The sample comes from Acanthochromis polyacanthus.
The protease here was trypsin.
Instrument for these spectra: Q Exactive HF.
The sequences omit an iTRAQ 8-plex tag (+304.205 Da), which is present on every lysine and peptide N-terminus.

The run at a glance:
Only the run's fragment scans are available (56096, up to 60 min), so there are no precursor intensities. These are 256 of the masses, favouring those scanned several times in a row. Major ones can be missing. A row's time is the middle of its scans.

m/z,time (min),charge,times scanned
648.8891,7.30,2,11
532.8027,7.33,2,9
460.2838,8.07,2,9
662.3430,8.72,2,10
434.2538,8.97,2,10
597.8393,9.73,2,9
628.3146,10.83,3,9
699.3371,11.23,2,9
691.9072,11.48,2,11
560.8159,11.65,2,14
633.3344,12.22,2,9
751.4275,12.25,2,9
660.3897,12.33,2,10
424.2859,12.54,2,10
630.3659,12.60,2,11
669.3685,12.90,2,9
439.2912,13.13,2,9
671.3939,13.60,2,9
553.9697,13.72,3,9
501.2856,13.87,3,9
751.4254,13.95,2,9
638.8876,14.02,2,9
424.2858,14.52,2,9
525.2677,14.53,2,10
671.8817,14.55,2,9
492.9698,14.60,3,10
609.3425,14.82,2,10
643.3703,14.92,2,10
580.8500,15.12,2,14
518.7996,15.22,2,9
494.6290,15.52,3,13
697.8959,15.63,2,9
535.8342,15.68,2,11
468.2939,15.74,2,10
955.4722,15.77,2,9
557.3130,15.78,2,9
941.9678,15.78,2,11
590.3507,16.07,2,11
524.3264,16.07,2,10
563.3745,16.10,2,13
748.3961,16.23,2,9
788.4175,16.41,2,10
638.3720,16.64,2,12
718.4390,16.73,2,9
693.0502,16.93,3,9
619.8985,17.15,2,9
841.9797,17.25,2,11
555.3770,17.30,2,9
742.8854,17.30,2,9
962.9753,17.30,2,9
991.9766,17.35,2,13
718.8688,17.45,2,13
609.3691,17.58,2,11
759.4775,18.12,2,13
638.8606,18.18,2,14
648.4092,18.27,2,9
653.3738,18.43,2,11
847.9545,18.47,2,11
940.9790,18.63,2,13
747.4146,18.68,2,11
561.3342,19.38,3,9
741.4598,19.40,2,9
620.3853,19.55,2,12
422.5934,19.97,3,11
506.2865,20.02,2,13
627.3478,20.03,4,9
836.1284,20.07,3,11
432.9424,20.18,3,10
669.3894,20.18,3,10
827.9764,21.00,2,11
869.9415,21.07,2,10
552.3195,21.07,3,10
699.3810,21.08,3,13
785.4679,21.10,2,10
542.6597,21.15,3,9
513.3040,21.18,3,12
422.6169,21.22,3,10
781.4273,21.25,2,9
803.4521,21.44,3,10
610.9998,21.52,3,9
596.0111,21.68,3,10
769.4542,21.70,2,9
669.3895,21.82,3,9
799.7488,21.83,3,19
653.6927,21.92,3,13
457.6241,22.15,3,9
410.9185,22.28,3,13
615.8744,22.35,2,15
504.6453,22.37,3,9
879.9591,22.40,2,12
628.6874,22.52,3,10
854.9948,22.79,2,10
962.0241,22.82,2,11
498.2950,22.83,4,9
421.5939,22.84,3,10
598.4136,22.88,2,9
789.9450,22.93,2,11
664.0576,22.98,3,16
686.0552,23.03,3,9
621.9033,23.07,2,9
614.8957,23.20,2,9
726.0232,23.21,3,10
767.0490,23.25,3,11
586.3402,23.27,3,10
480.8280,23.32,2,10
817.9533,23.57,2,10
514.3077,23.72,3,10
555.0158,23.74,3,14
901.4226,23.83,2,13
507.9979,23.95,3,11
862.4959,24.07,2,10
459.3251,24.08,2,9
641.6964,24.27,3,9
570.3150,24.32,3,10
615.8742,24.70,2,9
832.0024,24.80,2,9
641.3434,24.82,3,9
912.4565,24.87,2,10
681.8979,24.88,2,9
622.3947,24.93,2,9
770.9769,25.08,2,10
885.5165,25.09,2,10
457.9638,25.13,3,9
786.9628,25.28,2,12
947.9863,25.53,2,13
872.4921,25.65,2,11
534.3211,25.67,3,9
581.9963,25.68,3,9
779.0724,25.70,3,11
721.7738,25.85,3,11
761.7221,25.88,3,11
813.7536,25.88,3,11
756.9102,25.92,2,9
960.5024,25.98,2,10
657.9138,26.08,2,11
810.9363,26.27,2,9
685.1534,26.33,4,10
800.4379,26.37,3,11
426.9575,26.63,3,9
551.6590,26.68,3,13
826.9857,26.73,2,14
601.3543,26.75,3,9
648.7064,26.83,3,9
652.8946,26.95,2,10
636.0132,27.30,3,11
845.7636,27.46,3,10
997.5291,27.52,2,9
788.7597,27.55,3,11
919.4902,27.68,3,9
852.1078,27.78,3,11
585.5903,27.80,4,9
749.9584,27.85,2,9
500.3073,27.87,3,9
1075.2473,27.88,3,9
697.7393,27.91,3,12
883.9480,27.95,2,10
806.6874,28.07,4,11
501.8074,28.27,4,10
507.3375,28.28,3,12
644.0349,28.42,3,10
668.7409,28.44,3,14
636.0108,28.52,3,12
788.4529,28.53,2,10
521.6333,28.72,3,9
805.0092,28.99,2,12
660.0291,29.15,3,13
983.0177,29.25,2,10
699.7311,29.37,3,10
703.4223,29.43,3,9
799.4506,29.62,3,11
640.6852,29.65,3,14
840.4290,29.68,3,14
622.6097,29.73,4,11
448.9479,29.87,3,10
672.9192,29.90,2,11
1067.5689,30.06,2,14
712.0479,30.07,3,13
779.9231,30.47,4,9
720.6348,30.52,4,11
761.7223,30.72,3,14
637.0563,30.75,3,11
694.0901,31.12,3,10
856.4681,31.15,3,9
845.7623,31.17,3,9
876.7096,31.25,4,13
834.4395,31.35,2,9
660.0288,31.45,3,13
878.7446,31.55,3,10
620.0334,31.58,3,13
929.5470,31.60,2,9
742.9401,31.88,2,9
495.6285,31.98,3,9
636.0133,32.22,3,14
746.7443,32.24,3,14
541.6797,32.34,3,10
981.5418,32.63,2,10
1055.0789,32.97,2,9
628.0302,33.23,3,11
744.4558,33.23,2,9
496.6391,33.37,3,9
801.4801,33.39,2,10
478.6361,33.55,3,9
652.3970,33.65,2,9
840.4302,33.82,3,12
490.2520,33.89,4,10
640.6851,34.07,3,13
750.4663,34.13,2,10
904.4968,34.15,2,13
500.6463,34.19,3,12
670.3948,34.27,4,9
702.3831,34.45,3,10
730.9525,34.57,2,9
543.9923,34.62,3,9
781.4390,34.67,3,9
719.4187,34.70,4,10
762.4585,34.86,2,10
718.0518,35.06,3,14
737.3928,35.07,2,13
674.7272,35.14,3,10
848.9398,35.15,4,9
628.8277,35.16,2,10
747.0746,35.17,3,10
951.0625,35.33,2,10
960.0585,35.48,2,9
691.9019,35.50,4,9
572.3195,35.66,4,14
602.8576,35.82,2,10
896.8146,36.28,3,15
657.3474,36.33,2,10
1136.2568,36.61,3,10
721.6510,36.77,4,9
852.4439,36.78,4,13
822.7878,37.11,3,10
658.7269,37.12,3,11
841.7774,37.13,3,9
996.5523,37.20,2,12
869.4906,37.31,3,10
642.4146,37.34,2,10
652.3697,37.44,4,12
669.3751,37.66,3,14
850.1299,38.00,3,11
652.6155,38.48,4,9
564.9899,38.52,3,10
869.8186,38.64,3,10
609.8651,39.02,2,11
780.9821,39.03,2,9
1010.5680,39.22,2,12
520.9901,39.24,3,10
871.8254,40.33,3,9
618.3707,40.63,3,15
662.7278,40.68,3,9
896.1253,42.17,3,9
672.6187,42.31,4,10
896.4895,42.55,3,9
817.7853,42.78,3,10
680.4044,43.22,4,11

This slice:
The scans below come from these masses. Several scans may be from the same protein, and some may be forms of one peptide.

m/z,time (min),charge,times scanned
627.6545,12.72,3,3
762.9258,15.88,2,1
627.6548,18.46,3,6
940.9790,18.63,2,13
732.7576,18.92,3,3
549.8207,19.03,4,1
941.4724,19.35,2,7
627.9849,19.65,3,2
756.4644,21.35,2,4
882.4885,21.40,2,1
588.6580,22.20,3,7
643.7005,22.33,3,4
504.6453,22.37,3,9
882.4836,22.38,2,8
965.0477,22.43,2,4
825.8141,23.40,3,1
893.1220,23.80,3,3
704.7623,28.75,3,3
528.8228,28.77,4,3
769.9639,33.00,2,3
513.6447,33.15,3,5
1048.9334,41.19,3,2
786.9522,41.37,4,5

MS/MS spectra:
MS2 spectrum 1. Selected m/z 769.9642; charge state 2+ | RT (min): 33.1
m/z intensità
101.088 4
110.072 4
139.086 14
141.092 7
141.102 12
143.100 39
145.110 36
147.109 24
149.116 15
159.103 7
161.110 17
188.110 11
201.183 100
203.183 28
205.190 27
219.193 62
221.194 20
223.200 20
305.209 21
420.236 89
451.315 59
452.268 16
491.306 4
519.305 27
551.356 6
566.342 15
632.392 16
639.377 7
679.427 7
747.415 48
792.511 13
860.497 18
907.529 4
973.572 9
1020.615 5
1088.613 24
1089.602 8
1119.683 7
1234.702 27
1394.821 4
Peak labels: 305.209 -> whole tag, 420.236 -> b1, 451.315 -> y1, 491.306 -> a2, 519.305 -> b2, 566.342 -> y2, 632.392 -> b3, 679.427 -> y3, 747.415 -> b4, 792.511 -> y4, 860.497 -> b5, 907.529 -> y5, 973.572 -> b6, 1020.615 -> y6, 1088.613 -> b7, 1119.683 -> y7
Peptide call: DVLDLLDK - firm, 99%
From: Tyrosine 3-monooxygenase/tryptophan 5-monooxygenase activation protein beta (A0A3Q1EX48)

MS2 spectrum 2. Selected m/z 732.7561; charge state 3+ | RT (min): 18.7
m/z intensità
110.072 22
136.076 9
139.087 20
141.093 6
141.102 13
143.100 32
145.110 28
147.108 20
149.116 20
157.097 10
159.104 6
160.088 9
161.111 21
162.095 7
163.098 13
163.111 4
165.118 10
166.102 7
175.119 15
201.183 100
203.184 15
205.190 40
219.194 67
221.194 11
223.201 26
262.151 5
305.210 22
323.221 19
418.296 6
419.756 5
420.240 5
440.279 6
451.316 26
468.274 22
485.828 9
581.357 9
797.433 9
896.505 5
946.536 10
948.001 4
Peak labels: 136.076 -> immonium Y, 305.210 -> whole tag, 440.279 -> a1, 451.316 -> y1, 468.274 -> b1, 485.828 -> y3++, 581.357 -> b2, 797.433 -> b4, 896.505 -> b5
Peptide call: YLSEVASGDSKK - good, 90%
From: Tyrosine 3-monooxygenase/tryptophan 5-monooxygenase activation protein beta (A0A3Q1EX48)

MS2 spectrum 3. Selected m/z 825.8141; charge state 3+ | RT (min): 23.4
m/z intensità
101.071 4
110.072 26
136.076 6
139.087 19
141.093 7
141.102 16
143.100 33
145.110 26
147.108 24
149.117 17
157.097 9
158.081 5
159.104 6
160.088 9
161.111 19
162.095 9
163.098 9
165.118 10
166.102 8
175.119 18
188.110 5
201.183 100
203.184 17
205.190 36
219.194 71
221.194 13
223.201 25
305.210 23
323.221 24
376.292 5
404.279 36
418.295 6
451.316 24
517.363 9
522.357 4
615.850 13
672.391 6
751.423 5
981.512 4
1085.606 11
Peak labels: 101.071 -> immonium Q, 305.210 -> whole tag, 404.279 -> b1, 451.316 -> y1, 517.363 -> b2, 751.423 -> y4, 981.512 -> y6
Peptide call: VISSIEQKTEGNEK picked at isotope +1 - fair, 80%
From: Tyrosine 3-monooxygenase/tryptophan 5-monooxygenase activation protein beta (A0A3Q1EX48), if the peptide is right

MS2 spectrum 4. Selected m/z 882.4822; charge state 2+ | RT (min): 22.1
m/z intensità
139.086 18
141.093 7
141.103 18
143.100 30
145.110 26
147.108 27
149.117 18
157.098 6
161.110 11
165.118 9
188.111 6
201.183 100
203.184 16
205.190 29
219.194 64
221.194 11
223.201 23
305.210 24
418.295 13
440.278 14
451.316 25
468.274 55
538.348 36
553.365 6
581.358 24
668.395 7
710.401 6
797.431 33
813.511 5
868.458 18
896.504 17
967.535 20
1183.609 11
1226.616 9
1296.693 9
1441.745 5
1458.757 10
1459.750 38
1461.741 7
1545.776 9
Compared with scan 2, the neutral mass is about 432.30 Da lighter. Shared peaks include that scan's b1, b2, b4, b5 and y1.
Peak labels: 305.210 -> whole tag, 440.278 -> a1, 451.316 -> y1, 468.274 -> b1, 538.348 -> y2, 553.365 -> a2, 581.358 -> b2, 668.395 -> b3, 710.401 -> y4, 797.431 -> b4, 868.458 -> y6, 896.504 -> b5, 967.535 -> b6, 1183.609 -> y9, 1226.616 -> b9, 1296.693 -> y10
Peptide call: YLSEVASGDSK - firm, 99%
From: Tyrosine 3-monooxygenase/tryptophan 5-monooxygenase activation protein beta (A0A3Q1EX48)

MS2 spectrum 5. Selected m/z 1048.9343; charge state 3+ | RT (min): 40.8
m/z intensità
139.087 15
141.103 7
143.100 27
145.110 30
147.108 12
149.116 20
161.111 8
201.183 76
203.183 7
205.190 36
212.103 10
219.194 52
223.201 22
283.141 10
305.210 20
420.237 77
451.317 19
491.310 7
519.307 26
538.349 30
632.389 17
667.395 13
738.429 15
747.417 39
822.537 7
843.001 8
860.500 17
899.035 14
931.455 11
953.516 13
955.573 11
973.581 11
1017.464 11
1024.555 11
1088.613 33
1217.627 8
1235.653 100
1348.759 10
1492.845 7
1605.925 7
Against scan 1, the neutral mass is about 1605.87 Da heavier. Recurring here: that scan's b1, b2, b3, b4, b5, b6, b7 and y1.
Peak labels: 212.103 -> int(PN), 283.141 -> int(PNA), 305.210 -> whole tag, 420.237 -> b1, 451.317 -> y1, 491.310 -> a2, 519.307 -> b2, 538.349 -> y2, 632.389 -> b3, 667.395 -> y3, 738.429 -> y4, 747.417 -> b4, 822.537 -> int(KYLI), 860.500 -> b5, 899.035 -> b10++, 953.516 -> y6, 955.573 -> b11++, 973.581 -> b6, 1024.555 -> y7, 1088.613 -> b7, 1217.627 -> y9-H2O, 1235.653 -> y9
Peptide call: DVLDLLDKYLIPNASQAESK - firm, 99%
From: Tyrosine 3-monooxygenase/tryptophan 5-monooxygenase activation protein beta (A0A3Q1EX48)

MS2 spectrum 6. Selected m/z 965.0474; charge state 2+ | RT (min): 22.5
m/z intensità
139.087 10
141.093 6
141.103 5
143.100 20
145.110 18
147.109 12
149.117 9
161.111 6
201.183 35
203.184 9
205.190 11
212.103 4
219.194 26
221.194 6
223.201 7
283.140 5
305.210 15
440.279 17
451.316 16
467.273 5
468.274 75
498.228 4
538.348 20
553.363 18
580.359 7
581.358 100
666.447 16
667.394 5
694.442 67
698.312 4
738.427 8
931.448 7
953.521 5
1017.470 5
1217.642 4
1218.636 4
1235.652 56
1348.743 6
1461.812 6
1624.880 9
Compared with scan 5, this peptide measures about 1215.70 Da lighter. The peaks in common include scan 5's y1, y2, y3, y4, y6 and y9.
Peak labels: 212.103 -> int(PN), 283.140 -> int(PNA), 305.210 -> whole tag, 440.279 -> a1, 451.316 -> y1, 468.274 -> b1, 498.228 -> int(PNASQ), 538.348 -> y2, 553.363 -> a2, 581.358 -> b2, 666.447 -> a3, 667.394 -> y3, 694.442 -> b3, 738.427 -> y4, 953.521 -> y6, 1217.642 -> y9-H2O, 1218.636 -> y9-NH3, 1235.652 -> y9, 1348.743 -> y10, 1461.812 -> y11
Peptide call: YLIPNASQAESK - firm, 99%
From: Tyrosine 3-monooxygenase/tryptophan 5-monooxygenase activation protein beta (A0A3Q1EX48)

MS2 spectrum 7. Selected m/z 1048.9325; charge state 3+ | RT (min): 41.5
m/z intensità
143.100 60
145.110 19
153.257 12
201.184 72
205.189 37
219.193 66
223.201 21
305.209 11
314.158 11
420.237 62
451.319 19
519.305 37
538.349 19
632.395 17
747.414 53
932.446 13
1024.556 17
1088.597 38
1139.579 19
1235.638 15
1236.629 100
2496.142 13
The same precursor as scan 5. Shared peaks include that scan's b2, b3, b4, b7, y1, y2, y7 and y9.
Peak labels: 305.209 -> whole tag, 420.237 -> b1, 451.319 -> y1, 519.305 -> b2, 538.349 -> y2, 632.395 -> b3, 747.414 -> b4, 1024.556 -> y7, 1088.597 -> b7, 1235.638 -> y9
Peptide call: DVLDLLDKYLIPNASQAESK - good, 90%
From: Tyrosine 3-monooxygenase/tryptophan 5-monooxygenase activation protein beta (A0A3Q1EX48)

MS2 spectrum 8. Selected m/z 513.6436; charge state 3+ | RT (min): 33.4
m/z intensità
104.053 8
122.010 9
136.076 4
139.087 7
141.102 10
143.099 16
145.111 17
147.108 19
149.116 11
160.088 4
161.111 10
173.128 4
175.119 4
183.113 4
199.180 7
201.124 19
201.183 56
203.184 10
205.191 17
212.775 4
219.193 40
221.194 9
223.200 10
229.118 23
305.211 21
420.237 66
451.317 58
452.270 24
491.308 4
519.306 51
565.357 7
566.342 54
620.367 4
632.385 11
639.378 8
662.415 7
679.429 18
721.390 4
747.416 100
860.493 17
Same neutral mass as scan 1, at another charge and at about the same time. Shared peaks include that scan's b1, b2, b3, b4, b5, y1, y2 and y3.
Peak labels: 201.124 -> int(LD-CO), 229.118 -> int(LD), 305.211 -> whole tag, 420.237 -> b1, 451.317 -> y1, 491.308 -> a2, 519.306 -> b2, 566.342 -> y2, 632.385 -> b3, 679.429 -> y3, 747.416 -> b4, 860.493 -> b5
Peptide call: DVLDLLDK - firm, 99%
From: Tyrosine 3-monooxygenase/tryptophan 5-monooxygenase activation protein beta (A0A3Q1EX48)

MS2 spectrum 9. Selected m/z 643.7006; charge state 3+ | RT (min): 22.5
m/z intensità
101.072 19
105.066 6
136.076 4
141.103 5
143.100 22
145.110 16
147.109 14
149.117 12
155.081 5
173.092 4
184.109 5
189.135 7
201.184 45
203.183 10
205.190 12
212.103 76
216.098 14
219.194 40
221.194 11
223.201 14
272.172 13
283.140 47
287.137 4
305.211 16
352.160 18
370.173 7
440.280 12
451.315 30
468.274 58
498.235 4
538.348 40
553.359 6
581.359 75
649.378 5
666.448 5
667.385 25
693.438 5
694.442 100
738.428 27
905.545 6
Same neutral mass as scan 6, in a different charge state and at about the same time. Recurring here: scan 6's b1, b2, b3, y1, y2, y3 and y4.
Peak labels: 101.072 -> immonium Q, 136.076 -> immonium Y, 184.109 -> int(PN-CO), 212.103 -> int(PN), 216.098 -> int(SQ), 283.140 -> int(PNA), 305.211 -> whole tag, 370.173 -> int(PNAS), 440.280 -> a1, 451.315 -> y1, 468.274 -> b1, 538.348 -> y2, 553.359 -> a2, 581.359 -> b2, 649.378 -> y3-H2O, 666.448 -> a3, 667.385 -> y3, 694.442 -> b3, 738.428 -> y4, 905.545 -> b5
Peptide call: YLIPNASQAESK - firm, 99%
From: Tyrosine 3-monooxygenase/tryptophan 5-monooxygenase activation protein beta (A0A3Q1EX48)

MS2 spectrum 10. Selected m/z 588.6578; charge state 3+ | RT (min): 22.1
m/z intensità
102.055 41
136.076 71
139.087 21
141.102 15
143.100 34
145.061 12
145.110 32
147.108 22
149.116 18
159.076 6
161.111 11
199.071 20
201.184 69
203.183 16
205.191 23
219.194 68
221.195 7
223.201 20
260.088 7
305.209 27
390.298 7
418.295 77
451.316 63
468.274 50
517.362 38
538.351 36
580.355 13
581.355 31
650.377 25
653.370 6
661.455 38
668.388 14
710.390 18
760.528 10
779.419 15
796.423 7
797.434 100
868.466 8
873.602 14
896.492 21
The same neutral mass as scan 4, at another charge and at about the same time. The peaks in common include scan 4's b2, b3, b4, b5, y1, y2, y4 and y6.
Peak labels: 102.055 -> immonium E, 136.076 -> immonium Y, 145.061 -> int(SG), 159.076 -> int(AS), 260.088 -> int(SGD), 305.209 -> whole tag, 451.316 -> y1, 468.274 -> b1, 538.351 -> y2, 581.355 -> b2, 650.377 -> b3-H2O, 653.370 -> y3, 668.388 -> b3, 710.390 -> y4, 779.419 -> b4-H2O, 797.434 -> b4, 868.466 -> y6, 896.492 -> b5
Peptide call: YLSEVASGDSK - firm, 98%
From: Tyrosine 3-monooxygenase/tryptophan 5-monooxygenase activation protein beta (A0A3Q1EX48)

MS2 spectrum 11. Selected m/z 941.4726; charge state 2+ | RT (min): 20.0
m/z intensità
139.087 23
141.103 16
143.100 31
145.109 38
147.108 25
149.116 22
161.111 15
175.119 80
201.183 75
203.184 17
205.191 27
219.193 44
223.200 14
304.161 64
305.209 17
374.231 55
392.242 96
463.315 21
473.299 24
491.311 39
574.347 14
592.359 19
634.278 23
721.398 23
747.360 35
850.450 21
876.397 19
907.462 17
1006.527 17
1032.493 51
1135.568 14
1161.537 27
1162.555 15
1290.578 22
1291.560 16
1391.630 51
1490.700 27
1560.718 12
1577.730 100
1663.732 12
Peak labels: 175.119 -> y1, 304.161 -> y2, 305.209 -> whole tag, 392.242 -> b1, 463.315 -> a2, 473.299 -> b2-H2O, 491.311 -> b2, 574.347 -> b3-H2O, 592.359 -> b3, 634.278 -> y5, 721.398 -> b4, 747.360 -> y6, 850.450 -> b5, 876.397 -> y7, 907.462 -> b6, 1006.527 -> b7, 1032.493 -> y9, 1135.568 -> b8, 1161.537 -> y10, 1290.578 -> y11, 1391.630 -> y12, 1490.700 -> y13
Peptide call: SVTEQ(deam)GVELSNEER - firm, 99%
From: Tyrosine 3-monooxygenase/tryptophan 5-monooxygenase activation protein beta (A0A3Q1EX48)

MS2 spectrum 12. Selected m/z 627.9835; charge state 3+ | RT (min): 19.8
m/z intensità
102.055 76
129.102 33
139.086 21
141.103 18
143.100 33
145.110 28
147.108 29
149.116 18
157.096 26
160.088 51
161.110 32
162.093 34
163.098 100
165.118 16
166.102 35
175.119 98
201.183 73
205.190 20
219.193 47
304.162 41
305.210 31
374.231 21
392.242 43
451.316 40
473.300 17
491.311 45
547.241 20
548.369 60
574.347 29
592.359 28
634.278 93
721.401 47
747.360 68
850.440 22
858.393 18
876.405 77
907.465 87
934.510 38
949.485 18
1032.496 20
The same neutral mass as scan 11, at another charge and at about the same time. The peaks in common include that scan's b5, b6, y1, y2, y5, y6, y7 and y9.
Peak labels: 102.055 -> immonium E, 129.102 -> int(GV-CO), 157.096 -> int(GV), 175.119 -> y1, 304.162 -> y2, 305.210 -> whole tag, 392.242 -> b1, 473.300 -> b2-H2O, 491.311 -> b2, 547.241 -> y4, 574.347 -> b3-H2O, 592.359 -> b3, 634.278 -> y5, 721.401 -> b4, 747.360 -> y6, 850.440 -> b5, 858.393 -> y7-H2O, 876.405 -> y7, 907.465 -> b6, 1032.496 -> y9
Peptide call: SVTEQ(deam)GVELSNEER - firm, 99%
From: Tyrosine 3-monooxygenase/tryptophan 5-monooxygenase activation protein beta (A0A3Q1EX48)

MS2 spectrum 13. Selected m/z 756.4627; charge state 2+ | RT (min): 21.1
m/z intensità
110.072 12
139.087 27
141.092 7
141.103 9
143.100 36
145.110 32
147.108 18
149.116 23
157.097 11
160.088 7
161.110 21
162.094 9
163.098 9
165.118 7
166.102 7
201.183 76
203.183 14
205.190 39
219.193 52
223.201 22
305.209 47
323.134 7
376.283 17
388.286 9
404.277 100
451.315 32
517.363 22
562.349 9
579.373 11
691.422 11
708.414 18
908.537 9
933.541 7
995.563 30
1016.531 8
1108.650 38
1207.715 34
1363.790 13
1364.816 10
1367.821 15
Peak labels: 305.209 -> whole tag, 376.283 -> a1, 404.277 -> b1, 451.315 -> y1, 517.363 -> b2, 562.349 -> y2-NH3, 579.373 -> y2, 691.422 -> b4, 708.414 -> y3, 908.537 -> y5, 933.541 -> b6, 995.563 -> y6, 1108.650 -> y7
Peptide call: VISSIEQK - firm, 99%
From: Tyrosine 3-monooxygenase/tryptophan 5-monooxygenase activation protein beta (A0A3Q1EX48)

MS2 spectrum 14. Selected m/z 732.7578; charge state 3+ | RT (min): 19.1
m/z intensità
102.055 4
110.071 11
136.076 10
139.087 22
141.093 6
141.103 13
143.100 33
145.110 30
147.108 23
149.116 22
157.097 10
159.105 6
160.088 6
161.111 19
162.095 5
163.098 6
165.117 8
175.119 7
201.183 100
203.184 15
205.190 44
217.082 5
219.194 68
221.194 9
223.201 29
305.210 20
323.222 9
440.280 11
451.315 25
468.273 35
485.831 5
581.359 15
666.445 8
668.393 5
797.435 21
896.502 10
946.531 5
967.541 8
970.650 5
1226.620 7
The same precursor as scan 2 and at about the same time. The peaks in common include that scan's b1, b2, b4, b5, y1 and y3++.
Peak labels: 102.055 -> immonium E, 136.076 -> immonium Y, 305.210 -> whole tag, 440.280 -> a1, 451.315 -> y1, 468.273 -> b1, 485.831 -> y3++, 581.359 -> b2, 668.393 -> b3, 797.435 -> b4, 896.502 -> b5, 967.541 -> b6, 970.650 -> y3, 1226.620 -> b9
Peptide call: YLSEVASGDSKK - firm, 99%
From: Tyrosine 3-monooxygenase/tryptophan 5-monooxygenase activation protein beta (A0A3Q1EX48)

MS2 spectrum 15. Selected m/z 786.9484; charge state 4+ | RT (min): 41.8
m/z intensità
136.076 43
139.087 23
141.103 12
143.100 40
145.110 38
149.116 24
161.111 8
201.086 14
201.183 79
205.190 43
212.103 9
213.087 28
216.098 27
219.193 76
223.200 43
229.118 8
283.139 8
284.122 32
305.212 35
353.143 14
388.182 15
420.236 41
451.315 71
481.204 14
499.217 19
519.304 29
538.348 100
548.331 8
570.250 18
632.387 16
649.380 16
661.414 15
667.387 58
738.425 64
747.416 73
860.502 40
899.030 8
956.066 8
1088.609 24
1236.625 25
Same neutral mass as scan 7, at another charge and at about the same time. Recurring here: that scan's b1, b2, b3, b4, b7, y1 and y2.
Peak labels: 136.076 -> immonium Y, 201.086 -> int(AE), 212.103 -> int(PN), 216.098 -> int(SQ), 229.118 -> int(LD), 283.139 -> int(PNA), 305.212 -> whole tag, 420.236 -> b1, 451.315 -> y1, 519.304 -> b2, 538.348 -> y2, 548.331 -> int(DK), 632.387 -> b3, 649.380 -> y3-H2O, 661.414 -> int(LDK), 667.387 -> y3, 738.425 -> y4, 747.416 -> b4, 860.502 -> b5, 899.030 -> b10++, 1088.609 -> b7
Peptide call: DVLDLLDKYLIPNASQAESK - firm, 99%
From: Tyrosine 3-monooxygenase/tryptophan 5-monooxygenase activation protein beta (A0A3Q1EX48)

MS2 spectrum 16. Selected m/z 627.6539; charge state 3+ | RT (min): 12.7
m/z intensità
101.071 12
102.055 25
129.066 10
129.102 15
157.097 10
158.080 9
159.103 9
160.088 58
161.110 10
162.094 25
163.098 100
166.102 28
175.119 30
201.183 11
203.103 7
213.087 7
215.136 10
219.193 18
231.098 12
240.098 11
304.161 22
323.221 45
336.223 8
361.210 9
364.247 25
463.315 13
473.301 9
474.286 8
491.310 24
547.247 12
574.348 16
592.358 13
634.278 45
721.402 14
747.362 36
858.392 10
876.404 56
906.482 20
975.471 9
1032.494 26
Against scan 12, this peptide measures about 0.99 Da lighter. Recurring here: that scan's b4, y1, y2, y4, y5, y6, y7 and y9. Shifted by that mass: that scan's b6 to 906.482.
Peak labels: 101.071 -> immonium Q, 102.055 -> immonium E, 129.102 -> int(GV-CO), 157.097 -> int(GV), 175.119 -> y1, 203.103 -> int(TE-CO), 213.087 -> int(TE-H2O), 231.098 -> int(TE), 304.161 -> y2, 364.247 -> a1, 463.315 -> a2, 473.301 -> b2-H2O, 491.310 -> b2, 547.247 -> y4, 574.348 -> b3-H2O, 592.358 -> b3, 634.278 -> y5, 721.402 -> b4, 747.362 -> y6, 858.392 -> y7-H2O, 876.404 -> y7, 906.482 -> b6, 975.471 -> y8, 1032.494 -> y9
Peptide call: SVTEQGVELSNEER - firm, 99%
From: Tyrosine 3-monooxygenase/tryptophan 5-monooxygenase activation protein beta (A0A3Q1EX48)

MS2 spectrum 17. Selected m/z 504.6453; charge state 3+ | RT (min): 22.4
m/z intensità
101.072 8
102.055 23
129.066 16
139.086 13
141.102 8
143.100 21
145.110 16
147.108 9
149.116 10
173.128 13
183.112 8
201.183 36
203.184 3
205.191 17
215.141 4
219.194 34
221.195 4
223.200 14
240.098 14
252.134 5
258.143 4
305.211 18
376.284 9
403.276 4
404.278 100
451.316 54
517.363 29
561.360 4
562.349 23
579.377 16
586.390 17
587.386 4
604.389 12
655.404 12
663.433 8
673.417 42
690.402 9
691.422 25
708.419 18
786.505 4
The same neutral mass as scan 13, at another charge. Recurring here: scan 13's b1, b2, b4, y1, y2 and y3.
Peak labels: 101.072 -> immonium Q, 102.055 -> immonium E, 305.211 -> whole tag, 376.284 -> a1, 404.278 -> b1, 451.316 -> y1, 517.363 -> b2, 561.360 -> y2-H2O, 562.349 -> y2-NH3, 579.377 -> y2, 586.390 -> b3-H2O, 604.389 -> b3, 663.433 -> a4, 673.417 -> b4-H2O, 690.402 -> y3-H2O, 691.422 -> b4, 708.419 -> y3, 786.505 -> b5-H2O
Peptide call: VISSIEQK - firm, 99%
From: Tyrosine 3-monooxygenase/tryptophan 5-monooxygenase activation protein beta (A0A3Q1EX48)

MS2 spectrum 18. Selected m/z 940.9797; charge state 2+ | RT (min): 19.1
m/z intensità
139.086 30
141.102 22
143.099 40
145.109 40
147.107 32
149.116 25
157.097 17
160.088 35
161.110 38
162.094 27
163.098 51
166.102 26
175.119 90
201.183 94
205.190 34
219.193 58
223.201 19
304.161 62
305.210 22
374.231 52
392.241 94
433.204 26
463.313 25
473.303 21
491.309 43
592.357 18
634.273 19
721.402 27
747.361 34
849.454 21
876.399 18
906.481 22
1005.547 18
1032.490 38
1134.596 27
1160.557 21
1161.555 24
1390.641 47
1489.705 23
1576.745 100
Same neutral mass as scan 16, at another charge, but 6 min later. The peaks in common include that scan's b4, b6, y1, y2, y5, y6, y7 and y9.
Peak labels: 157.097 -> int(GV), 175.119 -> y1, 304.161 -> y2, 305.210 -> whole tag, 392.241 -> b1, 433.204 -> y3, 463.313 -> a2, 473.303 -> b2-H2O, 491.309 -> b2, 592.357 -> b3, 634.273 -> y5, 721.402 -> b4, 747.361 -> y6, 849.454 -> b5, 876.399 -> y7, 906.481 -> b6, 1005.547 -> b7, 1032.490 -> y9, 1134.596 -> b8, 1160.557 -> y10, 1161.555 -> y10 iso1, 1390.641 -> y12, 1489.705 -> y13
Peptide call: SVTEQGVELSNEER - firm, 99%
From: Tyrosine 3-monooxygenase/tryptophan 5-monooxygenase activation protein beta (A0A3Q1EX48)

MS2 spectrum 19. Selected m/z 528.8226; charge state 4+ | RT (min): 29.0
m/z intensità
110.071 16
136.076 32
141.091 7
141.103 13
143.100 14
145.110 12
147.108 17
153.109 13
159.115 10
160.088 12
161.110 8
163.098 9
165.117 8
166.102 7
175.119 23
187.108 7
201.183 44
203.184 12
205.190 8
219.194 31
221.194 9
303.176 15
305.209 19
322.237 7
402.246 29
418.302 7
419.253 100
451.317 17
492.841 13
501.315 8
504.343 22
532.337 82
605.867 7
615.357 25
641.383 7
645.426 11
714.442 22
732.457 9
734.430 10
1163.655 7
Peak labels: 136.076 -> immonium Y, 175.119 -> y1, 187.108 -> int(SV), 303.176 -> y3, 402.246 -> y4, 419.253 -> b1, 501.315 -> y5, 504.343 -> a2, 532.337 -> b2, 605.867 -> y8++, 615.357 -> y6, 641.383 -> y9++, 645.426 -> b3, 714.442 -> b4-H2O, 732.457 -> b4, 734.430 -> y11++
Peptide call: NLLSVAYKNVVGAR - firm, 99%
From: Tyrosine 3-monooxygenase/tryptophan 5-monooxygenase activation protein beta (A0A3Q1EX48)

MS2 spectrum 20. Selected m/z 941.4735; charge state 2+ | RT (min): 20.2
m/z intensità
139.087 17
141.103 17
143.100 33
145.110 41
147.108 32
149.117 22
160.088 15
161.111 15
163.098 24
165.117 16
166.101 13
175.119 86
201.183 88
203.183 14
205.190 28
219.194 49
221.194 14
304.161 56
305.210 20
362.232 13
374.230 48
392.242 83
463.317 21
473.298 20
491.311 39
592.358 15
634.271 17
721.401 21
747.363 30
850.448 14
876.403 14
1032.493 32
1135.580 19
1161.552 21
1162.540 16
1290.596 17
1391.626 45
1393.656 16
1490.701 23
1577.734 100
Same precursor as scan 11 and at about the same time. Shared peaks include that scan's y5, y6, y7, y9, y10, y11, y12 and y13.
Peak labels: 175.119 -> y1, 304.161 -> y2, 305.210 -> whole tag, 392.242 -> b1, 463.317 -> a2, 473.298 -> b2-H2O, 491.311 -> b2, 592.358 -> b3, 634.271 -> y5, 721.401 -> b4, 747.363 -> y6, 850.448 -> b5, 876.403 -> y7, 1032.493 -> y9, 1135.580 -> b8, 1161.552 -> y10, 1290.596 -> y11, 1391.626 -> y12, 1490.701 -> y13
Peptide call: SVTEQ(deam)GVELSNEER - firm, 99%
From: Tyrosine 3-monooxygenase/tryptophan 5-monooxygenase activation protein beta (A0A3Q1EX48)

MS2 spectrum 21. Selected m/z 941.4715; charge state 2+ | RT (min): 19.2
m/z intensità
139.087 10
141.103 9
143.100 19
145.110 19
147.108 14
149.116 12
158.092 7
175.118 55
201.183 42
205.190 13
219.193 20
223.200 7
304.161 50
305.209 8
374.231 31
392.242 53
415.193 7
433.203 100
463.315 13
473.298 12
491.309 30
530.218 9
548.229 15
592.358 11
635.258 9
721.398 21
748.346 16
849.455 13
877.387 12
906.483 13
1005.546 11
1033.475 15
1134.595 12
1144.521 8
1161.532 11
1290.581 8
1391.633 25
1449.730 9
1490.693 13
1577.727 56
Same neutral mass as scan 12, in a different charge state. A modification may sit on another residue here, which would move the fragments between the two sites. The peaks in common include that scan's b1, b2, b3, b4, y1 and y2.
Peak labels: 158.092 -> y1-NH3, 175.118 -> y1, 304.161 -> y2, 305.209 -> whole tag, 392.242 -> b1, 415.193 -> y3-H2O, 433.203 -> y3, 463.315 -> a2, 473.298 -> b2-H2O, 491.309 -> b2, 530.218 -> y4-H2O, 548.229 -> y4, 592.358 -> b3, 635.258 -> y5, 721.398 -> b4, 748.346 -> y6, 849.455 -> b5, 877.387 -> y7, 906.483 -> b6, 1005.546 -> b7, 1033.475 -> y9, 1134.595 -> b8, 1144.521 -> y10-NH3, 1161.532 -> y10, 1290.581 -> y11, 1391.633 -> y12, 1449.730 -> b11, 1490.693 -> y13
Peptide call: SVTEQGVELSN(deam)EER - firm, 99%
From: Tyrosine 3-monooxygenase/tryptophan 5-monooxygenase activation protein beta (A0A3Q1EX48)

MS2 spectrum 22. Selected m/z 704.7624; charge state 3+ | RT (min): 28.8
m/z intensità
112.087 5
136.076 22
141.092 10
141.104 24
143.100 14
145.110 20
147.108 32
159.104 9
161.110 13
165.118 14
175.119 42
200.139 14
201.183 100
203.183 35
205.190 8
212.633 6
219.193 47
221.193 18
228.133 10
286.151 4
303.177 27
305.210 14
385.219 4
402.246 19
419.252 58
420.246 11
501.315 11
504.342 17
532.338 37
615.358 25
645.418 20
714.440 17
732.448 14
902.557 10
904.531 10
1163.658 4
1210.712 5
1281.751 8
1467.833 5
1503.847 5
Same neutral mass as scan 19, in a different charge state and at about the same time. The peaks in common include scan 19's b2, b3, b4, y1, y3, y4, y5 and y6.
Peak labels: 112.087 -> immonium R-NH3, 136.076 -> immonium Y, 175.119 -> y1, 228.133 -> int(VGA), 286.151 -> y3-NH3, 303.177 -> y3, 305.210 -> whole tag, 385.219 -> y4-NH3, 402.246 -> y4, 419.252 -> b1, 501.315 -> y5, 504.342 -> a2, 532.338 -> b2, 615.358 -> y6, 645.418 -> b3, 714.440 -> b4-H2O, 732.448 -> b4, 902.557 -> b6, 1210.712 -> y8, 1281.751 -> y9, 1467.833 -> y11
Peptide call: NLLSVAYKNVVGAR - firm, 99%
From: Tyrosine 3-monooxygenase/tryptophan 5-monooxygenase activation protein beta (A0A3Q1EX48)

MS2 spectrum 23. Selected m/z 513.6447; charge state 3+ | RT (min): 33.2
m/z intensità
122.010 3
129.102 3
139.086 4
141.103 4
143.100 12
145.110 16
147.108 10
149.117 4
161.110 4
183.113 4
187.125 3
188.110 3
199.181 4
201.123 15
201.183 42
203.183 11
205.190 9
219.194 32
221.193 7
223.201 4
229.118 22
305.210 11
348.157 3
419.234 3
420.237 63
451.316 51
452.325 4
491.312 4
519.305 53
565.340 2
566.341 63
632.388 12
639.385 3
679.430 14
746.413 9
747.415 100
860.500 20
The same neutral mass as scan 1, in a different charge state and at about the same time. Shared peaks include scan 1's b1, b2, b3, b4, b5, y1, y2 and y3.
Peak labels: 201.123 -> int(LD-CO), 229.118 -> int(LD), 305.210 -> whole tag, 420.237 -> b1, 451.316 -> y1, 491.312 -> a2, 519.305 -> b2, 566.341 -> y2, 632.388 -> b3, 679.430 -> y3, 747.415 -> b4, 860.500 -> b5
Peptide call: DVLDLLDK - firm, 99%
From: Tyrosine 3-monooxygenase/tryptophan 5-monooxygenase activation protein beta (A0A3Q1EX48)

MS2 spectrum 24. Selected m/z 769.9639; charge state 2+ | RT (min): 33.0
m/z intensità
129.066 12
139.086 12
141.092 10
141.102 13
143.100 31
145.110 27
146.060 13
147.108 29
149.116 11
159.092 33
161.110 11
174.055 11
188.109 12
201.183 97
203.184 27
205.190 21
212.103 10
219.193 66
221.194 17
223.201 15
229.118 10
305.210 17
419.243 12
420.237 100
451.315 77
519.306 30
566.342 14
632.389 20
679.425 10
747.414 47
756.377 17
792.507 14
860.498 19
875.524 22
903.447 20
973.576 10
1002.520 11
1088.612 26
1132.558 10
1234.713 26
Same precursor as scan 1 and at about the same time. The peaks in common include scan 1's b4, b5, b6, b7, y1, y2, y3 and y4.
Peak labels: 305.210 -> whole tag, 420.237 -> b1, 451.315 -> y1, 519.306 -> b2, 566.342 -> y2, 632.389 -> b3, 679.425 -> y3, 747.414 -> b4, 792.507 -> y4, 860.498 -> b5, 973.576 -> b6, 1088.612 -> b7
Peptide call: DVLDLLDK - firm, 99%
From: Tyrosine 3-monooxygenase/tryptophan 5-monooxygenase activation protein beta (A0A3Q1EX48)
Another precursor seems to contribute: NSSYFVEWIPNNVK, 3+, precursor 769.08. Ions: 756.377 -> b4, 875.524 -> y5, 903.447 -> b5, 1002.520 -> b6

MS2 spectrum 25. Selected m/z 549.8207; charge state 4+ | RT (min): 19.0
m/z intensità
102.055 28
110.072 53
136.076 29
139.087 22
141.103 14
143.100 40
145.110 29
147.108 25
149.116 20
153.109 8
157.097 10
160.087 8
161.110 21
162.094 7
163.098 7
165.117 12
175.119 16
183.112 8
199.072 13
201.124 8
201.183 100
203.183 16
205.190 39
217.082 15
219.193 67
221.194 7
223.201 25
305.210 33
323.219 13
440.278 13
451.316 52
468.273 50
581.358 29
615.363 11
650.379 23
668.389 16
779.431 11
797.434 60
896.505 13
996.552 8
Same neutral mass as scan 14, at another charge and at about the same time. Recurring here: that scan's b1, b2, b3, b4, b5 and y1.
Peak labels: 102.055 -> immonium E, 136.076 -> immonium Y, 305.210 -> whole tag, 440.278 -> a1, 451.316 -> y1, 468.273 -> b1, 581.358 -> b2, 615.363 -> y6++, 650.379 -> b3-H2O, 668.389 -> b3, 797.434 -> b4, 896.505 -> b5
Peptide call: YLSEVASGDSKK - firm, 99%
From: Tyrosine 3-monooxygenase/tryptophan 5-monooxygenase activation protein beta (A0A3Q1EX48)

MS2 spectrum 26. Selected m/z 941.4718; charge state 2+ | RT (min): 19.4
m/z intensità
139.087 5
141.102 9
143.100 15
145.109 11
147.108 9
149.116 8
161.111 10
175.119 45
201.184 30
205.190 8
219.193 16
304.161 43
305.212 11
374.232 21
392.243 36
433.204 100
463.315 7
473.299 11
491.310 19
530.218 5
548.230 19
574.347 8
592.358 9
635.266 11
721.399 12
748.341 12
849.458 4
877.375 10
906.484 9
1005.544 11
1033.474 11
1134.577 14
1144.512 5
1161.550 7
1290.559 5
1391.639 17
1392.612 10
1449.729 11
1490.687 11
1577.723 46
Same neutral mass as scan 12, in a different charge state and at about the same time. A modification may sit on another residue here, which would move the fragments between the two sites. Recurring here: that scan's b1, b2, b3, b4, y1 and y2.
Peak labels: 175.119 -> y1, 304.161 -> y2, 305.212 -> whole tag, 392.243 -> b1, 433.204 -> y3, 463.315 -> a2, 473.299 -> b2-H2O, 491.310 -> b2, 530.218 -> y4-H2O, 548.230 -> y4, 574.347 -> b3-H2O, 592.358 -> b3, 635.266 -> y5, 721.399 -> b4, 748.341 -> y6, 849.458 -> b5, 877.375 -> y7, 906.484 -> b6, 1005.544 -> b7, 1033.474 -> y9, 1134.577 -> b8, 1144.512 -> y10-NH3, 1161.550 -> y10, 1290.559 -> y11, 1391.639 -> y12, 1449.729 -> b11, 1490.687 -> y13
Peptide call: SVTEQGVELSN(deam)EER - firm, 99%
From: Tyrosine 3-monooxygenase/tryptophan 5-monooxygenase activation protein beta (A0A3Q1EX48)

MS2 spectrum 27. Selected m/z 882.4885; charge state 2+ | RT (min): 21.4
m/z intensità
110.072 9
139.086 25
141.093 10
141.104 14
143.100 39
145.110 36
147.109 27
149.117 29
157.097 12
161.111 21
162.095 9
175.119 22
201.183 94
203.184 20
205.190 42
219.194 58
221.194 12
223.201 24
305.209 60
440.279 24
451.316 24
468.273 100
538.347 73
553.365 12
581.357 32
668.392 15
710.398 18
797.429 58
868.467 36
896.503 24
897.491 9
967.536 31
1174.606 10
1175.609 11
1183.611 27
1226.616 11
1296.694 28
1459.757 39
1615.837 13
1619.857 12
The same neutral mass as scan 10, at another charge. The peaks in common include that scan's b2, b3, b4, b5, y1, y2, y4 and y6.
Peak labels: 305.209 -> whole tag, 440.279 -> a1, 451.316 -> y1, 468.273 -> b1, 538.347 -> y2, 553.365 -> a2, 581.357 -> b2, 668.392 -> b3, 710.398 -> y4, 797.429 -> b4, 868.467 -> y6, 896.503 -> b5, 967.536 -> b6, 1183.611 -> y9, 1226.616 -> b9, 1296.694 -> y10
Peptide call: YLSEVASGDSK - firm, 99%
From: Tyrosine 3-monooxygenase/tryptophan 5-monooxygenase activation protein beta (A0A3Q1EX48)

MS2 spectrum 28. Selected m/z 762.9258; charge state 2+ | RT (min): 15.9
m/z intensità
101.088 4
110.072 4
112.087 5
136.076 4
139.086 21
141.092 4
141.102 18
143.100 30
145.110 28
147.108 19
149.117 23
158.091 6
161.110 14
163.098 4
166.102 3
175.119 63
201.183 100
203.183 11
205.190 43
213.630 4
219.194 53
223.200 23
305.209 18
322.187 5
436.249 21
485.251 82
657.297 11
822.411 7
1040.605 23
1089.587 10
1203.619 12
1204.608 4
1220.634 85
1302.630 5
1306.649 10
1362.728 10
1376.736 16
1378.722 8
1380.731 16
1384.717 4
Peak labels: 112.087 -> immonium R-NH3, 136.076 -> immonium Y, 158.091 -> y1-NH3, 175.119 -> y1, 305.209 -> whole tag, 322.187 -> y2, 436.249 -> b1, 485.251 -> y3, 657.297 -> y5, 1040.605 -> b4, 1089.587 -> y6
Peptide call: MKGDYFR - firm, 99%
From: Tyrosine 3-monooxygenase/tryptophan 5-monooxygenase activation protein beta (A0A3Q1EX48)

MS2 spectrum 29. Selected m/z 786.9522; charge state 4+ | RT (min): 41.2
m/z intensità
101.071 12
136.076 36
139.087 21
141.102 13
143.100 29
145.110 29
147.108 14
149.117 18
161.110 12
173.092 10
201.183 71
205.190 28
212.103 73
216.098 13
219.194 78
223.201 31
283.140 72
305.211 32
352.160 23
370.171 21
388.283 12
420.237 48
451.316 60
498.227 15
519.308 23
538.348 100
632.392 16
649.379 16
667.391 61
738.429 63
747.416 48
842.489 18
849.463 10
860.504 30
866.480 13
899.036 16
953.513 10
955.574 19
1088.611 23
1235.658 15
Same neutral mass as scan 5, in a different charge state and at about the same time. Shared peaks include scan 5's b10++, b11++, y1, y2, y3, y4, y6 and y9.
Peak labels: 101.071 -> immonium Q, 136.076 -> immonium Y, 212.103 -> int(PN), 216.098 -> int(SQ), 283.140 -> int(PNA), 305.211 -> whole tag, 370.171 -> int(PNAS), 420.237 -> b1, 451.316 -> y1, 498.227 -> int(PNASQ), 519.308 -> b2, 538.348 -> y2, 632.392 -> b3, 649.379 -> y3-H2O, 667.391 -> y3, 738.429 -> y4, 747.416 -> b4, 842.489 -> b9++, 849.463 -> y5-NH3, 860.504 -> b5, 866.480 -> y5, 899.036 -> b10++, 953.513 -> y6, 955.574 -> b11++, 1088.611 -> b7, 1235.658 -> y9
Peptide call: DVLDLLDKYLIPNASQAESK - firm, 99%
From: Tyrosine 3-monooxygenase/tryptophan 5-monooxygenase activation protein beta (A0A3Q1EX48)

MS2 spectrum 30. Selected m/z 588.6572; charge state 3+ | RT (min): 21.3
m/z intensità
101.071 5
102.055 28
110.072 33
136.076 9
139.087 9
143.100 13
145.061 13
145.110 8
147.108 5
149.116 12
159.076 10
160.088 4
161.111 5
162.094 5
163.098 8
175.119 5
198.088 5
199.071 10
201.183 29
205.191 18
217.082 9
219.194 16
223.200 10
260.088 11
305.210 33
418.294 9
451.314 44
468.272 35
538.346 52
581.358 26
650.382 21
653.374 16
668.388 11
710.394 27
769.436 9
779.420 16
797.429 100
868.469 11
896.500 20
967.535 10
The same neutral mass as scan 4, in a different charge state. Shared peaks include scan 4's b3, b4, b5, b6, y1, y2, y4 and y6.
Peak labels: 102.055 -> immonium E, 136.076 -> immonium Y, 145.061 -> int(SG), 159.076 -> int(AS), 199.071 -> int(SE-H2O), 217.082 -> int(SE), 260.088 -> int(SGD), 305.210 -> whole tag, 451.314 -> y1, 468.272 -> b1, 538.346 -> y2, 581.358 -> b2, 650.382 -> b3-H2O, 653.374 -> y3, 668.388 -> b3, 710.394 -> y4, 769.436 -> a4, 779.420 -> b4-H2O, 797.429 -> b4, 868.469 -> y6, 896.500 -> b5, 967.535 -> b6
Peptide call: YLSEVASGDSK - firm, 99%
From: Tyrosine 3-monooxygenase/tryptophan 5-monooxygenase activation protein beta (A0A3Q1EX48)

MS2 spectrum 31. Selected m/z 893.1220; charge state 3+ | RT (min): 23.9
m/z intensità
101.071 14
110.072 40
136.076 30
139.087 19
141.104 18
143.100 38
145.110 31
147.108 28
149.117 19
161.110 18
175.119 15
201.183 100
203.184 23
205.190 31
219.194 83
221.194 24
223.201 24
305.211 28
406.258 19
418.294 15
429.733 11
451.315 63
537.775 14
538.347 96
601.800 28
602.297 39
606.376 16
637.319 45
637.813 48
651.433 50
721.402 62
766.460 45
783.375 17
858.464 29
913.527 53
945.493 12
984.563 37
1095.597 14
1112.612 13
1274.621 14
Peak labels: 101.071 -> immonium Q, 110.072 -> immonium H, 136.076 -> immonium Y, 305.211 -> whole tag, 406.258 -> b1, 429.733 -> b5++, 451.315 -> y1, 537.775 -> b7++, 538.347 -> y2, 602.297 -> b8++, 606.376 -> b3, 637.813 -> b9++, 651.433 -> y3, 721.402 -> b4, 766.460 -> y4, 783.375 -> b11++, 858.464 -> b5, 913.527 -> y5, 945.493 -> b6, 984.563 -> y6, 1095.597 -> y7-NH3, 1112.612 -> y7, 1274.621 -> b9
Peptide call: TTVDHSQ(deam)EAYQQAFDISK - good, 90%
From: Tyrosine 3-monooxygenase/tryptophan 5-monooxygenase activation protein beta (A0A3Q1EX48)

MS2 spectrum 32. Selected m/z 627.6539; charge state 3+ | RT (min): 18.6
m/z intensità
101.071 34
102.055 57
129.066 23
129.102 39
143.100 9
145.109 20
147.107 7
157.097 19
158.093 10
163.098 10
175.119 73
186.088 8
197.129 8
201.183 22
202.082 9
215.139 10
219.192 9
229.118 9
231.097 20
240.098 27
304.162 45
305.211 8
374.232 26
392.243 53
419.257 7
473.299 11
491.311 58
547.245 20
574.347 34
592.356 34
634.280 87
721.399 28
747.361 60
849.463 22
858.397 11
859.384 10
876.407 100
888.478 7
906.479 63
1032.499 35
The same precursor as scan 16, but 6 min later. Recurring here: that scan's b6, y1, y2, y4, y5, y6, y7 and y9.
Peak labels: 101.071 -> immonium Q, 102.055 -> immonium E, 129.102 -> int(GV-CO), 157.097 -> int(GV), 158.093 -> y1-NH3, 175.119 -> y1, 186.088 -> int(QG), 202.082 -> int(SN), 229.118 -> int(VE), 231.097 -> int(TE), 304.162 -> y2, 305.211 -> whole tag, 392.243 -> b1, 473.299 -> b2-H2O, 491.311 -> b2, 547.245 -> y4, 574.347 -> b3-H2O, 592.356 -> b3, 634.280 -> y5, 721.399 -> b4, 747.361 -> y6, 849.463 -> b5, 858.397 -> y7-H2O, 859.384 -> y7-NH3, 876.407 -> y7, 888.478 -> b6-H2O, 906.479 -> b6, 1032.499 -> y9
Peptide call: SVTEQGVELSNEER - firm, 99%
From: Tyrosine 3-monooxygenase/tryptophan 5-monooxygenase activation protein beta (A0A3Q1EX48)

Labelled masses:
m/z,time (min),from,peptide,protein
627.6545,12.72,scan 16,SVTEQGVELSNEER,Tyrosine 3-monooxygenase/tryptophan 5-monooxygenase activation protein beta (A0A3Q1EX48)
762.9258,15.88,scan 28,MKGDYFR,Tyrosine 3-monooxygenase/tryptophan 5-monooxygenase activation protein beta (A0A3Q1EX48)
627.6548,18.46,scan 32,SVTEQGVELSNEER,Tyrosine 3-monooxygenase/tryptophan 5-monooxygenase activation protein beta (A0A3Q1EX48)
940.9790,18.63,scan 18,SVTEQGVELSNEER,Tyrosine 3-monooxygenase/tryptophan 5-monooxygenase activation protein beta (A0A3Q1EX48)
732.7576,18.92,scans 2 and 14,YLSEVASGDSKK,Tyrosine 3-monooxygenase/tryptophan 5-monooxygenase activation protein beta (A0A3Q1EX48)
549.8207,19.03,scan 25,YLSEVASGDSKK,Tyrosine 3-monooxygenase/tryptophan 5-monooxygenase activation protein beta (A0A3Q1EX48)
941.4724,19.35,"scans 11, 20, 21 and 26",SVTEQGVELSN(deam)EER,Tyrosine 3-monooxygenase/tryptophan 5-monooxygenase activation protein beta (A0A3Q1EX48)
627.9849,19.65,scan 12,SVTEQ(deam)GVELSNEER,Tyrosine 3-monooxygenase/tryptophan 5-monooxygenase activation protein beta (A0A3Q1EX48)
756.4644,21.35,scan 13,VISSIEQK,Tyrosine 3-monooxygenase/tryptophan 5-monooxygenase activation protein beta (A0A3Q1EX48)
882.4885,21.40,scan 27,YLSEVASGDSK,Tyrosine 3-monooxygenase/tryptophan 5-monooxygenase activation protein beta (A0A3Q1EX48)
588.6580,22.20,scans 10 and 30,YLSEVASGDSK,Tyrosine 3-monooxygenase/tryptophan 5-monooxygenase activation protein beta (A0A3Q1EX48)
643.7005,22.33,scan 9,YLIPNASQAESK,Tyrosine 3-monooxygenase/tryptophan 5-monooxygenase activation protein beta (A0A3Q1EX48)
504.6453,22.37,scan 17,VISSIEQK,Tyrosine 3-monooxygenase/tryptophan 5-monooxygenase activation protein beta (A0A3Q1EX48)
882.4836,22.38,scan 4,YLSEVASGDSK,Tyrosine 3-monooxygenase/tryptophan 5-monooxygenase activation protein beta (A0A3Q1EX48)
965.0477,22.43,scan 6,YLIPNASQAESK,Tyrosine 3-monooxygenase/tryptophan 5-monooxygenase activation protein beta (A0A3Q1EX48)
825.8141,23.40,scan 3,VISSIEQKTEGNEK picked at isotope +1 (uncertain),"Tyrosine 3-monooxygenase/tryptophan 5-monooxygenase activation protein beta (A0A3Q1EX48), if the peptide is right"
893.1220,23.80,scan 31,TTVDHSQ(deam)EAYQQAFDISK,Tyrosine 3-monooxygenase/tryptophan 5-monooxygenase activation protein beta (A0A3Q1EX48)
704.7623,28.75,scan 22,NLLSVAYKNVVGAR,Tyrosine 3-monooxygenase/tryptophan 5-monooxygenase activation protein beta (A0A3Q1EX48)
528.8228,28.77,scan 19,NLLSVAYKNVVGAR,Tyrosine 3-monooxygenase/tryptophan 5-monooxygenase activation protein beta (A0A3Q1EX48)
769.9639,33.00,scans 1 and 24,DVLDLLDK,Tyrosine 3-monooxygenase/tryptophan 5-monooxygenase activation protein beta (A0A3Q1EX48)
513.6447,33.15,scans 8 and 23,DVLDLLDK,Tyrosine 3-monooxygenase/tryptophan 5-monooxygenase activation protein beta (A0A3Q1EX48)
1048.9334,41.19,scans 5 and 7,DVLDLLDKYLIPNASQAESK,Tyrosine 3-monooxygenase/tryptophan 5-monooxygenase activation protein beta (A0A3Q1EX48)
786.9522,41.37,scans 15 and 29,DVLDLLDKYLIPNASQAESK,Tyrosine 3-monooxygenase/tryptophan 5-monooxygenase activation protein beta (A0A3Q1EX48)

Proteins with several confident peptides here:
- Scans 1, 2, 4, 5, 6, 7, 8, 9, 10, 11, 12, 13, 14, 15, 16, 17, 18, 19, 20, 21, 22, 23, 24, 25, 26, 27, 28, 29, 30, 31 and 32: 10 peptides of Tyrosine 3-monooxygenase/tryptophan 5-monooxygenase activation protein beta (A0A3Q1EX48). These scans cover residues 28-55, 61-68, 96-115 and 121-157 of its 244 residues. Scan 3 may belong here too.